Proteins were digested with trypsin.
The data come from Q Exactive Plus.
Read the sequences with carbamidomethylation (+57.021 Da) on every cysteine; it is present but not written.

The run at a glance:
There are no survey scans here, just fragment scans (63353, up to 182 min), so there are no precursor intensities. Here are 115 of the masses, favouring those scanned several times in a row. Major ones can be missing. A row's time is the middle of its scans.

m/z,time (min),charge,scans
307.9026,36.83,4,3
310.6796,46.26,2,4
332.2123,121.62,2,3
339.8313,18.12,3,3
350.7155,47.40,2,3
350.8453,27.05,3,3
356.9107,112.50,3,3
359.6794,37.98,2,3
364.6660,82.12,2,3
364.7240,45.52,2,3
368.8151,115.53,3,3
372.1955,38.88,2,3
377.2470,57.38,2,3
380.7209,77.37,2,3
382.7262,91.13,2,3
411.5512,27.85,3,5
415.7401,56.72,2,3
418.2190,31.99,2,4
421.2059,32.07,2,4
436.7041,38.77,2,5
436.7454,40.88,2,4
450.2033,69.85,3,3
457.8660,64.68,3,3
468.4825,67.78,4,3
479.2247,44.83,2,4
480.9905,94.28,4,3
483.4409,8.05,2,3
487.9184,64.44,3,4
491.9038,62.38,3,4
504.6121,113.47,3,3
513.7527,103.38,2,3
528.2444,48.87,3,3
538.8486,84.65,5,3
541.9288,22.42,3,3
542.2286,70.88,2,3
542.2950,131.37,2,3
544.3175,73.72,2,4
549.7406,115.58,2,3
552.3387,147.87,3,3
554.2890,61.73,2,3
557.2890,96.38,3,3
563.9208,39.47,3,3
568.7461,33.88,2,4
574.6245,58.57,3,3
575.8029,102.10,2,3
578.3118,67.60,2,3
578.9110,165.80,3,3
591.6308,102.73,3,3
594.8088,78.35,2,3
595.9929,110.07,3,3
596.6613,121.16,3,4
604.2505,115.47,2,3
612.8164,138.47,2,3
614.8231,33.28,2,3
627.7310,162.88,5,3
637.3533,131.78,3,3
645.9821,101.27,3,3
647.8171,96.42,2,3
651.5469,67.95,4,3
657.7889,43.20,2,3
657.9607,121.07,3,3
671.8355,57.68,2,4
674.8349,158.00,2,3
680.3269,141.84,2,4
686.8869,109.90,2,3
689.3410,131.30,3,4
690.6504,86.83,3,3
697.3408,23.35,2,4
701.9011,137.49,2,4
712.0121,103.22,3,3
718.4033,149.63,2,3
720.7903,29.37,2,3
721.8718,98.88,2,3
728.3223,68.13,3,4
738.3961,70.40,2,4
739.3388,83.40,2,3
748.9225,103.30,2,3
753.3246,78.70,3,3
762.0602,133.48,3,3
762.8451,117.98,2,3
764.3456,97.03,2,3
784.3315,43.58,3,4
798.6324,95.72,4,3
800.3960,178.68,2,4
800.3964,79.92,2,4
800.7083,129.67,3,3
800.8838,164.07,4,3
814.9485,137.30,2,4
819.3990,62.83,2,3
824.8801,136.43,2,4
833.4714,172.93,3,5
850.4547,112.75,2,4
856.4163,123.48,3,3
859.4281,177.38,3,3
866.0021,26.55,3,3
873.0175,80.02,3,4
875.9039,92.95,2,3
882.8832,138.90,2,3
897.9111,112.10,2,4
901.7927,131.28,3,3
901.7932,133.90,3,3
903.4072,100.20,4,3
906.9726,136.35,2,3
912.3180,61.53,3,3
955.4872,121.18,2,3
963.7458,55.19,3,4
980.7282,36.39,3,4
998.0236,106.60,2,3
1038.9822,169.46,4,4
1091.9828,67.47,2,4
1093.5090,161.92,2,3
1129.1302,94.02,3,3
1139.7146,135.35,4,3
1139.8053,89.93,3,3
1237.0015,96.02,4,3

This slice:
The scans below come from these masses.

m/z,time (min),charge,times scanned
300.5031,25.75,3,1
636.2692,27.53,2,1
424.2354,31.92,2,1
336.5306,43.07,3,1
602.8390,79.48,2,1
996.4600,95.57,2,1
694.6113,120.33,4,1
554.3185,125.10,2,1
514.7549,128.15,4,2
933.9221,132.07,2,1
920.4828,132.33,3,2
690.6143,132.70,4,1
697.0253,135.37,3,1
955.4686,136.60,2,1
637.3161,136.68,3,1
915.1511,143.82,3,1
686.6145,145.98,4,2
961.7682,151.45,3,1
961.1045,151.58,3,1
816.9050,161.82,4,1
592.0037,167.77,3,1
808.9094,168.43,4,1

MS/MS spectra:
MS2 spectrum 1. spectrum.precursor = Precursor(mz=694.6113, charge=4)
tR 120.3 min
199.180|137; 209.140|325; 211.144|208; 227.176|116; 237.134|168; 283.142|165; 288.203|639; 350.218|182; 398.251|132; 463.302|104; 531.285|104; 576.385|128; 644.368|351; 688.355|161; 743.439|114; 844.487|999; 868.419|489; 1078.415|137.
Peak annotations:
288.203,y2
531.285,y4
644.368,y5
743.439,y6
844.487,y7
237.134,b2
350.218,b3
463.302,b4
576.385,b5
868.419,b16^2
209.140,a2
199.180,internal II-CO
227.176,internal II
Potential peptides:
1. HVIIIM[+15.9949]TDGLHNM[+15.9949]GGNPVTVIQDIR, 90%

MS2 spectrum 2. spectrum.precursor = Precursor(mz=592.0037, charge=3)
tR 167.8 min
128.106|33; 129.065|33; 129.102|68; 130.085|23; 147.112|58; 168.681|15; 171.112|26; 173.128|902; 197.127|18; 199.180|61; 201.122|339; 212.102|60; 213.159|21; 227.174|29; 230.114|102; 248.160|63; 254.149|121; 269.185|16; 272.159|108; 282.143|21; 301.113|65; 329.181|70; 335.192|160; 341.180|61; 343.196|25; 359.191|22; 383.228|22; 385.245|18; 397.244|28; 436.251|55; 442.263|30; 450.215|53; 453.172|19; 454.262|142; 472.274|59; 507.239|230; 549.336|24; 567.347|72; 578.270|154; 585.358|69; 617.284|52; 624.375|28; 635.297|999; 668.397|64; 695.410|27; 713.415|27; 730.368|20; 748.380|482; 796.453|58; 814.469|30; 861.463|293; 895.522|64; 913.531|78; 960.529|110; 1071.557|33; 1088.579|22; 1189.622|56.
Peak annotations:
147.112,y1
248.160,y2
335.192,y3
450.215,y4
507.239,y5
578.270,y6
635.297,y7
748.380,y8
861.463,y9
960.529,y10
201.122,b2
272.159,b3
359.191,b4
472.274,b5
585.358,b6
814.469,b8
913.531,b9
129.102,y1-H2O
130.085,y1-NH3
617.284,y7-H2O
730.368,y8-H2O
1071.557,y11-NH3
254.149,b3-H2O
341.180,b4-H2O
454.262,b5-H2O
567.347,b6-H2O
668.397,b7-H2O
796.453,b8-H2O
895.522,b9-H2O
173.128,a2
129.065,internal GA
171.112,internal LG
199.180,internal LL-CO
212.102,internal TQ-H2O
213.159,internal VL
227.174,internal LL
230.114,internal TQ
301.113,internal GAGD
329.181,internal TQV
343.196,internal LTQ
385.245,internal IASL
442.263,internal LTQV
Potential peptides:
1. SIASLLTQVLLGAGDSTK, 99%

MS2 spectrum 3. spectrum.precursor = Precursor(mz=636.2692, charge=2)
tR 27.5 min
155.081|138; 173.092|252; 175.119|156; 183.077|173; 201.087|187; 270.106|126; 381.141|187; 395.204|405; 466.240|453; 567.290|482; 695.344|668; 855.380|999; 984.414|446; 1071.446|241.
Peak annotations:
175.119,y1
395.204,y3
466.240,y4
567.290,y5
695.344,y6
855.380,y7
984.414,y8
1071.446,y9
201.087,b2
183.077,b2-H2O
270.106,b3-H2O
173.092,a2
Potential peptides:
1. EASECQTAGYR, 99%

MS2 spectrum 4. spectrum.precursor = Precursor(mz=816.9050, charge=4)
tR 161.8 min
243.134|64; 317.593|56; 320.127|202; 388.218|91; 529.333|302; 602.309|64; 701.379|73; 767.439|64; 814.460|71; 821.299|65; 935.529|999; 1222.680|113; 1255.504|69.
Peak annotations:
529.333,y5
767.439,y7
935.529,y9
1222.680,y12
821.299,b8
1255.504,b12
243.134,internal LE
320.127,internal TM[+15.9949]A
Potential peptides:
1. GGVDDEM[+15.9949]TLSAYITM[+15.9949]ALLESSLPATHPVVSK, 60%
2. anything else, 40%

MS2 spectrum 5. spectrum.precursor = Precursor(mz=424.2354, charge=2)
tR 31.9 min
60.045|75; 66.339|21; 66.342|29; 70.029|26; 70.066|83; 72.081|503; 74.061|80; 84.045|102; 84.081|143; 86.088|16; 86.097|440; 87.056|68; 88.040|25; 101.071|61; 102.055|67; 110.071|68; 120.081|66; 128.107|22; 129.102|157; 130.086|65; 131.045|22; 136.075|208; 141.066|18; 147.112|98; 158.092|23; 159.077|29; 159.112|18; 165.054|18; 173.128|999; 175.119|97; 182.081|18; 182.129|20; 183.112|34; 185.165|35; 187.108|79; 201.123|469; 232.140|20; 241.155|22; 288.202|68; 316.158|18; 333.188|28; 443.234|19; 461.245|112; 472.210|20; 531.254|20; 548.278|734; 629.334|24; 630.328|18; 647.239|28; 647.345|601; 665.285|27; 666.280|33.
Peak annotations:
175.119,y1
232.140,y2
333.188,y3
461.245,y4
548.278,y5
647.345,y6
201.123,b2
158.092,y1-NH3
316.158,y3-NH3
443.234,y4-H2O
531.254,y5-NH3
629.334,y6-H2O
183.112,b2-H2O
60.045,a1
173.128,a2
141.066,internal TG-H2O
159.077,internal TG
159.112,internal VS-CO
187.108,internal VS
72.081,imm(V)
74.061,imm(T)
84.045,imm(Q-NH3)
86.097,imm(L/I)
101.071,imm(Q)
Potential peptides:
1. SLVSQTGR, 99%

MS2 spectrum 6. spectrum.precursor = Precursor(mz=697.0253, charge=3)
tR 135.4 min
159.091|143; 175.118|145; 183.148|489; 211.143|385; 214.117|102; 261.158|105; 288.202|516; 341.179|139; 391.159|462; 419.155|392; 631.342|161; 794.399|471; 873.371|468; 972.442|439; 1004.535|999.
Peak annotations:
175.118,y1
288.202,y2
631.342,y5
794.399,y6
1004.535,y8
873.371,b7
972.442,b8
183.148,internal LP-CO
211.143,internal LP
Potential peptides:
1. IYNHDTEVLPIYLDDLR, 90%

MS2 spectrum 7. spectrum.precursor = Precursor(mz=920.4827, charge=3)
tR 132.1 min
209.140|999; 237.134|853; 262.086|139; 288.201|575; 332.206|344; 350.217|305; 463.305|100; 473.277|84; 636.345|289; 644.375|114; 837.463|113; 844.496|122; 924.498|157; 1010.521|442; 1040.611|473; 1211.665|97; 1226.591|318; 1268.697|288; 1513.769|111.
Relative to scan 1, this peptide measures about 15.99 Da lighter. Shared peaks include that scan's b2, b3, b4, y2, y5 and y7.
Peak annotations:
288.201,y2
644.375,y5
844.496,y7
1040.611,y9
1211.665,y11
1268.697,y12
1513.769,y14
237.134,b2
350.217,b3
463.305,b4
332.206,b3-H2O
209.140,a2
Potential peptides:
1. HVIIIM[+15.9949]TDGLHNMGGNPVTVIQDIR, 75%
2. HVIIIMTDGLHNM[+15.9949]GGNPVTVIQDIR, 10%
The doubt is over which residue is modified.

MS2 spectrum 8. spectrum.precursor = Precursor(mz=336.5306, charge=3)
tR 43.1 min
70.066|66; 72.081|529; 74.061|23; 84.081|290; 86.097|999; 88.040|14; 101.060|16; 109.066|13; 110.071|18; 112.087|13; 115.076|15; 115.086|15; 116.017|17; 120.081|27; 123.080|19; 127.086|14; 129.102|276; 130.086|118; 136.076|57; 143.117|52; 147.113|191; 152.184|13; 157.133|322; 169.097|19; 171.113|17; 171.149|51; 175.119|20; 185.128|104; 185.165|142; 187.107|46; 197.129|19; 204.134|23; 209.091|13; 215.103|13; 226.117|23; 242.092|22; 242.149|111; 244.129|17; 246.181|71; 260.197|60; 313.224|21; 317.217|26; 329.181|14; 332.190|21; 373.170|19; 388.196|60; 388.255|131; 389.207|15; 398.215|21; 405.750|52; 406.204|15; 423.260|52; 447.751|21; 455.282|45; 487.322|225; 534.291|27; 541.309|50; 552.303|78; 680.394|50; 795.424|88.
Peak annotations:
147.113,y1
74.061,y1^2
260.197,y2
423.260,y3
552.303,y4
680.394,y5
795.424,y6
398.215,y6^2
447.751,y7^2
129.102,y1-H2O
130.086,y1-NH3
534.291,y4-H2O
332.190,y5-NH3^2
389.207,y6-H2O^2
185.165,a2
187.107,internal VD-CO
215.103,internal VD
244.129,internal DK
373.170,internal DKE
72.081,imm(V)
84.081,imm(K-NH3)
86.097,imm(L/I)
88.040,imm(D)
136.076,imm(Y)
Potential peptides:
1. LVDKEYLK, 99%

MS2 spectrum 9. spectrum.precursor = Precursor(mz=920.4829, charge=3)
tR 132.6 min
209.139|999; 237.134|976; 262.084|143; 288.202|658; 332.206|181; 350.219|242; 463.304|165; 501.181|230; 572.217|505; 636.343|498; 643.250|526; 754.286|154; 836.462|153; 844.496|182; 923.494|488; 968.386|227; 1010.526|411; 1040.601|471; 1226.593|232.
Compared with scan 1, the neutral mass is about 15.99 Da lighter. Recurring here: that scan's b2, b3, b4, y2 and y7.
Peak annotations:
288.202,y2
844.496,y7
1040.601,y9
237.134,b2
350.219,b3
463.304,b4
923.494,b8
332.206,b3-H2O
209.139,a2
262.084,internal NM[+15.9949]
Potential peptides:
1. HVIIIMTDGLHNM[+15.9949]GGNPVTVIQDIR, 80%
2. HVIIIM[+15.9949]TDGLHNMGGNPVTVIQDIR, 10%
The doubt is over which residue is modified.

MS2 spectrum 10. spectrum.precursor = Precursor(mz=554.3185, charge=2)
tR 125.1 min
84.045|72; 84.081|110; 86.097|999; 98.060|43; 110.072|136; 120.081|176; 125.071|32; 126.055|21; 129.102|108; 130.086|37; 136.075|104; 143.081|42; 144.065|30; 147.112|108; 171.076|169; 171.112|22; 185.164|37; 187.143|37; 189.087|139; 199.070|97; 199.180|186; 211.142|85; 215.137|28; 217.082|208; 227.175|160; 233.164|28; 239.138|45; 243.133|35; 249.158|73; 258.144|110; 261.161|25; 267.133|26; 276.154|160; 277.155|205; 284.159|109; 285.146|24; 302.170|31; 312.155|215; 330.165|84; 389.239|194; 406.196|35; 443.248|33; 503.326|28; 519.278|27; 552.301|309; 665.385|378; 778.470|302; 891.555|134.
Peak annotations:
147.112,y1
276.154,y2
389.239,y3
552.301,y4
665.385,y5
778.470,y6
891.555,y7
217.082,b2
330.165,b3
443.248,b4
129.102,y1-H2O
130.086,y1-NH3
258.144,y2-H2O
199.070,b2-H2O
312.155,b3-H2O
189.087,a2
302.170,a3
187.143,internal TL-CO
199.180,internal LI-CO
215.137,internal TL
227.175,internal LI
243.133,internal LE
249.158,internal IY-CO
277.155,internal IY
406.196,internal YLE
519.278,internal IYLE
84.045,imm(E-H2O)
84.081,imm(K-NH3)
86.097,imm(L/I)
136.075,imm(Y)
Potential peptides:
1. N[+0.9840]TLIIYLEK, 98%

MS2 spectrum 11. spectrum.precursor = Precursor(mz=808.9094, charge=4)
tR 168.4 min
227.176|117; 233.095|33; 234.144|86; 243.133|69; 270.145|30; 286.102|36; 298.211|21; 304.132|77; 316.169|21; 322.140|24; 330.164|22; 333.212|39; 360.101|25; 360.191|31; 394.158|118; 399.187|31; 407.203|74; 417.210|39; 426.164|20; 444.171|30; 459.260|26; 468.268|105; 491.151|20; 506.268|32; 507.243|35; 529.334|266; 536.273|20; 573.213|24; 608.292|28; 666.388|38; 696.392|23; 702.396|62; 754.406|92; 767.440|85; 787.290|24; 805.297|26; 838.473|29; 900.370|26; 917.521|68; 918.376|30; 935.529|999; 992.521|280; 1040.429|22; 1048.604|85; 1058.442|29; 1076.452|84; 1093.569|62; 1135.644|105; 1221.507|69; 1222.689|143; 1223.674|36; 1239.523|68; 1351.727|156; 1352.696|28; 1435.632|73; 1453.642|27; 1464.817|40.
Peak annotations:
234.144,y2
333.212,y3
529.334,y5
666.388,y6
767.440,y7
838.473,y8
935.529,y9
468.268,y9^2
1048.604,y10
1135.644,y11
1222.689,y12
1351.727,y13
1464.817,y14
444.171,b5
573.213,b6
805.297,b8
918.376,b9
1076.452,b11
1239.523,b12
1453.642,b14
917.521,y9-H2O
459.260,y9-H2O^2
426.164,b5-H2O
787.290,b8-H2O
900.370,b9-H2O
1058.442,b11-H2O
1221.507,b12-H2O
1435.632,b14-H2O
227.176,internal LL
233.095,internal MT
243.133,internal LE
270.145,internal PAT
298.211,internal ALL
304.132,internal TMA
316.169,internal MAL
322.140,internal SAY
330.164,internal LES
360.101,internal DDE
407.203,internal PATH
Potential peptides:
1. GGVDDEMTLSAYITMALLESSLPATHPVVSK, 99%

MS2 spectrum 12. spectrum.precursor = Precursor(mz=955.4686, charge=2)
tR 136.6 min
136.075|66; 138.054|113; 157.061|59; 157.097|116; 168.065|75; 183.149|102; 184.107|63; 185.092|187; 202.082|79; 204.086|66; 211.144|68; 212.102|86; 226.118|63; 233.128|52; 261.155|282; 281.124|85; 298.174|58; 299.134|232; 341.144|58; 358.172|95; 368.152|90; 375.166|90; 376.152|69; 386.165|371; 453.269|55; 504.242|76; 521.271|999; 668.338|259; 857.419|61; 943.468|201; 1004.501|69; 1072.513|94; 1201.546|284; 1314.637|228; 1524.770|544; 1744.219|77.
Peak annotations:
261.155,y2
521.271,y4
668.338,y5
943.468,y7
1072.513,y8
1201.546,y9
1314.637,y10
1524.770,y12
185.092,b2
299.134,b3
386.165,b4
504.242,y4-NH3
281.124,b3-H2O
368.152,b4-H2O
157.097,a2
358.172,a4
183.149,internal PI-CO
184.107,internal PN-CO
202.082,internal NS
211.144,internal PI
212.102,internal PN
298.174,internal SPI
375.166,internal PYN
453.269,internal PIIE
136.075,imm(Y)
Potential peptides:
1. SPNSPIIEEFQFPYNK, 99%

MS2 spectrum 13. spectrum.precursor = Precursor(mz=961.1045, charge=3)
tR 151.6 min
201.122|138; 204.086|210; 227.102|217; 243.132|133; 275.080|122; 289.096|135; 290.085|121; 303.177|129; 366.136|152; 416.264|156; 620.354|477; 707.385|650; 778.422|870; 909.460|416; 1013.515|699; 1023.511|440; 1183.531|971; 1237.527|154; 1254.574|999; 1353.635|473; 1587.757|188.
Peak annotations:
303.177,y2
416.264,y3
620.354,y5
707.385,y6
778.422,y7
909.460,y8
1023.511,y9
1183.531,y10
1254.574,y11
1353.635,y12
1587.757,y14
1237.527,y11-NH3
201.122,internal IS
243.132,internal LE
275.080,internal CN
289.096,internal CQ
Potential peptides:
1. YDKLEDECQISFVACNMASGFLQR, 90%

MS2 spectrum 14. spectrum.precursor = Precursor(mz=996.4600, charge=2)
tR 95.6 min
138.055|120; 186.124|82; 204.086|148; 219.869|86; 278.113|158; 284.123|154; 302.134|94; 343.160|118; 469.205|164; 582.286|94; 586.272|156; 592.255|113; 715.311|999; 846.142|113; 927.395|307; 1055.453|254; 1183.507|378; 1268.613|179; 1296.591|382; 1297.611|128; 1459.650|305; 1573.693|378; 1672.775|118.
Peak annotations:
586.272,b4
715.311,b5
927.395,b7
1055.453,b8
1183.507,b9
592.255,b9^2
1296.591,b10
1459.650,b11
1573.693,b12
1672.775,b13
302.134,y3-H2O
278.113,internal YN
343.160,internal NVE
469.205,internal PDQQ
582.286,internal PDQQL
Potential peptides:
1. NRWEEPDQQLYNVEAT, 99%

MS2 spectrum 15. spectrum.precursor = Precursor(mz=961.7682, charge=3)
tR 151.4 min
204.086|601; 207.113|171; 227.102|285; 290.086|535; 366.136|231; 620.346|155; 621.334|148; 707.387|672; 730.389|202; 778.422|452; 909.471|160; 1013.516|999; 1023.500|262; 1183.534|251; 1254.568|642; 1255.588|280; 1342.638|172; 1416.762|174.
Peak annotations:
620.346,y5
707.387,y6
778.422,y7
909.471,y8
1023.500,y9
1183.534,y10
1254.568,y11
Potential peptides:
1. YDKLEDECQISFVACNMASGFLQR with an M+2 precursor, 65%
2. YDKLEDECQ[+0.9840]ISFVACNMASGFLQR with an M+1 precursor, 25%
Deamidation and a 13C precursor both add about 1 Da.

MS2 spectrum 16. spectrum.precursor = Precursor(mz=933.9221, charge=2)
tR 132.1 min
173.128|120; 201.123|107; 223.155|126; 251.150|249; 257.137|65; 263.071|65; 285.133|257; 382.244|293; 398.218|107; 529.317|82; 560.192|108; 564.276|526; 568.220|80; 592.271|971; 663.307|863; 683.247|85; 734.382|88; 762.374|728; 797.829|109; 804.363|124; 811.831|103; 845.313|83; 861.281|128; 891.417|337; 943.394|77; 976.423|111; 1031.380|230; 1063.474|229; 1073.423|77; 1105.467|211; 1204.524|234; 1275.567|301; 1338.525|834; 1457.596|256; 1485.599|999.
Peak annotations: no ion series assigned
Potential peptides: unidentified

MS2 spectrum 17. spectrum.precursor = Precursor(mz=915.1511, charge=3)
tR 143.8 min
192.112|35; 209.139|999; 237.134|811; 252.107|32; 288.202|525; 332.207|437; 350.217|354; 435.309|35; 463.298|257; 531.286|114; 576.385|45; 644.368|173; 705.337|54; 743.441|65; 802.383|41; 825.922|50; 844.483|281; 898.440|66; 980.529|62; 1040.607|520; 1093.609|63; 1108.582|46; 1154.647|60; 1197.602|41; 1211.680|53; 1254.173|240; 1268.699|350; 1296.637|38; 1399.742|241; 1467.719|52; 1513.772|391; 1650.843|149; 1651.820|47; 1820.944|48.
Against scan 1, this peptide measures about 31.98 Da lighter. Recurring here: that scan's b3, b4, b5, y2, y4, y5, y6 and y7.
Peak annotations:
288.202,y2
531.286,y4
644.368,y5
743.441,y6
844.483,y7
1040.607,y9
1154.647,y10
1211.680,y11
1268.699,y12
1399.742,y13
1513.772,y14
1650.843,y15
825.922,y15^2
1820.944,y17
1197.602,y22^2
1254.173,y23^2
237.134,b2
350.217,b3
463.298,b4
576.385,b5
980.529,b9
1093.609,b10
332.207,b3-H2O
209.139,a2
435.309,a4
252.107,internal HN
Potential peptides:
1. HVIIIMTDGLHNMGGNPVTVIQDIR, 99%

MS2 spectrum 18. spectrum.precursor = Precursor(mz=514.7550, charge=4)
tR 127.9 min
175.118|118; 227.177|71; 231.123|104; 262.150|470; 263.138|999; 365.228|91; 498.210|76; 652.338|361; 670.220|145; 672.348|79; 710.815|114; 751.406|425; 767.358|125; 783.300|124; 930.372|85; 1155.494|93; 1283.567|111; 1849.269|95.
Peak annotations:
263.138,y2
365.228,b3
652.338,b6
751.406,b7
1283.567,b11
710.815,b12^2
767.358,b13^2
Potential peptides:
1. KHVSEAVCDEQHLFLPF, 99%

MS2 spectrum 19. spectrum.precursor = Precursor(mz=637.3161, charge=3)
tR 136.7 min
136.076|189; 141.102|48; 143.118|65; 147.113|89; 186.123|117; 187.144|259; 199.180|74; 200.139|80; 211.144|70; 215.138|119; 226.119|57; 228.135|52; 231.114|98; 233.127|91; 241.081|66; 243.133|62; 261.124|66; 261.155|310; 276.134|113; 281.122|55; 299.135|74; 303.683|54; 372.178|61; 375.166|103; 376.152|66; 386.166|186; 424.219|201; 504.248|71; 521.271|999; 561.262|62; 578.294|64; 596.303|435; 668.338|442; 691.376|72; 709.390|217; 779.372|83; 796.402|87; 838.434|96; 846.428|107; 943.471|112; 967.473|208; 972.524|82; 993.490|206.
Same neutral mass as scan 12, in a different charge state and at about the same time. The peaks in common include that scan's b3, b4, y2, y4, y5 and y7.
Peak annotations:
147.113,y1
261.155,y2
424.219,y3
521.271,y4
668.338,y5
796.402,y6
943.471,y7
299.135,b3
386.166,b4
596.303,b6
709.390,b7
838.434,b8
967.473,b9
504.248,y4-NH3
779.372,y6-NH3
281.122,b3-H2O
578.294,b6-H2O
691.376,b7-H2O
211.144,internal PI
215.138,internal IE-CO
233.127,internal PY-CO
243.133,internal IE
261.124,internal PY
276.134,internal FQ
372.178,internal IEE
375.166,internal PYN
136.076,imm(Y)
Potential peptides:
1. SPNSPIIEEFQFPYNK, 99%

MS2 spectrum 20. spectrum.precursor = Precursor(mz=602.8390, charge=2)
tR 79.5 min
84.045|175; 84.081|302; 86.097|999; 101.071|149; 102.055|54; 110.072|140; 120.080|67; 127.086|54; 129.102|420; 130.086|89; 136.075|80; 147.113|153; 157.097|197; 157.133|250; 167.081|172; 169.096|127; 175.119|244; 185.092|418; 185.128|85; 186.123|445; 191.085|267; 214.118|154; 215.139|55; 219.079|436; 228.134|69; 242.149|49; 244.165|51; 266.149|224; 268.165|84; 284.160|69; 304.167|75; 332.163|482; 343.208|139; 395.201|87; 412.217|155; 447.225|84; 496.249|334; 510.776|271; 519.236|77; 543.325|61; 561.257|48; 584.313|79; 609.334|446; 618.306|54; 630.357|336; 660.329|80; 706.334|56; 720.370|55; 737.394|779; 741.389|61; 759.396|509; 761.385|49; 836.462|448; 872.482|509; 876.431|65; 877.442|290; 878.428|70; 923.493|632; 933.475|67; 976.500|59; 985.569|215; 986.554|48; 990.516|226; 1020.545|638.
Peak annotations:
175.119,y1
395.201,y3
496.249,y4
609.334,y5
737.394,y6
836.462,y7
923.493,y8
1020.545,y9
510.776,y9^2
185.128,b2
720.370,y6-NH3
157.133,a2
266.149,internal PSV-H2O
284.160,internal PSV
412.217,internal PSVQ
84.045,imm(Q-NH3)
86.097,imm(L/I)
101.071,imm(Q)
136.075,imm(Y)
Potential peptides:
1. IAPSVQLTGYR, 99%

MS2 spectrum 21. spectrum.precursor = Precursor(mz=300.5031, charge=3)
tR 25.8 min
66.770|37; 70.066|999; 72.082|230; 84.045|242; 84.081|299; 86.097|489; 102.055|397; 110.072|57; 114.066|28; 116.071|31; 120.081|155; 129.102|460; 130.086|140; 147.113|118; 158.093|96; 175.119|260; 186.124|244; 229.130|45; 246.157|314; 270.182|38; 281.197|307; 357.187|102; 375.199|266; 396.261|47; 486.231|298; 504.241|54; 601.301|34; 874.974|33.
Peak annotations:
175.119,y1
246.157,y2
375.199,y3
504.241,y4
601.301,y5
186.124,b2
396.261,b4
158.093,y1-NH3
229.130,y2-NH3
357.187,y3-H2O
486.231,y4-H2O
281.197,b3-H2O
70.066,imm(P)
84.045,imm(E-H2O)
84.081,imm(K-NH3)
86.097,imm(L/I)
102.055,imm(E)
Potential peptides:
1. GKLPEEAR, 99%

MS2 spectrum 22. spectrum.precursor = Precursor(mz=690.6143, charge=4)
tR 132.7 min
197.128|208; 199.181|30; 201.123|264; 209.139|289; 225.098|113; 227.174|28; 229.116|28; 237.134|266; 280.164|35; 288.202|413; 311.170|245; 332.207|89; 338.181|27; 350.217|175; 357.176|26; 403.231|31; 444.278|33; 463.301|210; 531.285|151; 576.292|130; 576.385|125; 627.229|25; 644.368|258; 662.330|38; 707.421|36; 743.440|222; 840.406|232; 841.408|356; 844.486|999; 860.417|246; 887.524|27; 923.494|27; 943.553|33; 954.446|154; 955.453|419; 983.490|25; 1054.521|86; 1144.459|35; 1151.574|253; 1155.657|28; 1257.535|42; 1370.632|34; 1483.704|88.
Relative to scan 1, this peptide measures about 15.99 Da lighter. Recurring here: that scan's b3, b4, b5, y2, y4, y5, y6 and y7. Shifted by that mass, divided by the ion's charge: that scan's b16^2 to 860.417.
Peak annotations:
288.202,y2
403.231,y3
531.285,y4
644.368,y5
743.440,y6
844.486,y7
943.553,y8
237.134,b2
350.217,b3
463.301,b4
576.385,b5
707.421,b6
923.494,b8
860.417,b16^2
332.207,b3-H2O
209.139,a2
197.128,internal PV
199.181,internal II-CO
201.123,internal VT
227.174,internal II
229.116,internal DI
311.170,internal NPV
357.176,internal IQD
Potential peptides:
1. HVIIIMTDGLHNM[+15.9949]GGNPVTVIQDIR, 98%

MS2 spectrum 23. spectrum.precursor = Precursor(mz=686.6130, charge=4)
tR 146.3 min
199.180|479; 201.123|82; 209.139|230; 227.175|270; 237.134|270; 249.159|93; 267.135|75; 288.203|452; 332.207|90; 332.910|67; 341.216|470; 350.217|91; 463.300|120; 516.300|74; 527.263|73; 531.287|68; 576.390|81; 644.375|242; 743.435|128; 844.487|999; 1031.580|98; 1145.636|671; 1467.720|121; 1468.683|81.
The same neutral mass as scan 17, at another charge, but 2 min later. Shared peaks include that scan's b3, b4, b5, y2, y4, y5, y6 and y7.
Peak annotations:
288.203,y2
531.287,y4
644.375,y5
743.435,y6
844.487,y7
237.134,b2
350.217,b3
463.300,b4
576.390,b5
332.207,b3-H2O
209.139,a2
199.180,internal II-CO
201.123,internal VT
227.175,internal II
341.216,internal VIQ
Potential peptides:
1. HVIIIMTDGLHNMGGNPVTVIQDIR, 90%

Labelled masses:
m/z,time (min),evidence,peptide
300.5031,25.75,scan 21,GKLPEEAR
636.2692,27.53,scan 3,EASECQTAGYR
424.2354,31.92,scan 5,SLVSQTGR
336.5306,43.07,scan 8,LVDKEYLK
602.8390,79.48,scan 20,IAPSVQLTGYR
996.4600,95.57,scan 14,NRWEEPDQQLYNVEAT
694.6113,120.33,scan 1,HVIIIM[+15.9949]TDGLHNM[+15.9949]GGNPVTVIQDIR
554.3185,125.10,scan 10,N[+0.9840]TLIIYLEK
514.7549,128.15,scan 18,KHVSEAVCDEQHLFLPF
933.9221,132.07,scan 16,unassigned
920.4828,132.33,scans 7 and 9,HVIIIMTDGLHNM[+15.9949]GGNPVTVIQDIR (site uncertain)
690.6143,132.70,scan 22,HVIIIMTDGLHNM[+15.9949]GGNPVTVIQDIR
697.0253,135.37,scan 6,IYNHDTEVLPIYLDDLR
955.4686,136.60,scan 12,SPNSPIIEEFQFPYNK
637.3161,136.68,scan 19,SPNSPIIEEFQFPYNK
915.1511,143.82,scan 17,HVIIIMTDGLHNMGGNPVTVIQDIR
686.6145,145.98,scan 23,HVIIIMTDGLHNMGGNPVTVIQDIR
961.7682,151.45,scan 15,YDKLEDECQISFVACNMASGFLQR with an M+2 precursor (uncertain)
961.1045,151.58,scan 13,YDKLEDECQISFVACNMASGFLQR
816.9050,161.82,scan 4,GGVDDEM[+15.9949]TLSAYITM[+15.9949]ALLESSLPATHPVVSK (uncertain)
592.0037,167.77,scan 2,SIASLLTQVLLGAGDSTK
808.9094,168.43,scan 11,GGVDDEMTLSAYITMALLESSLPATHPVVSK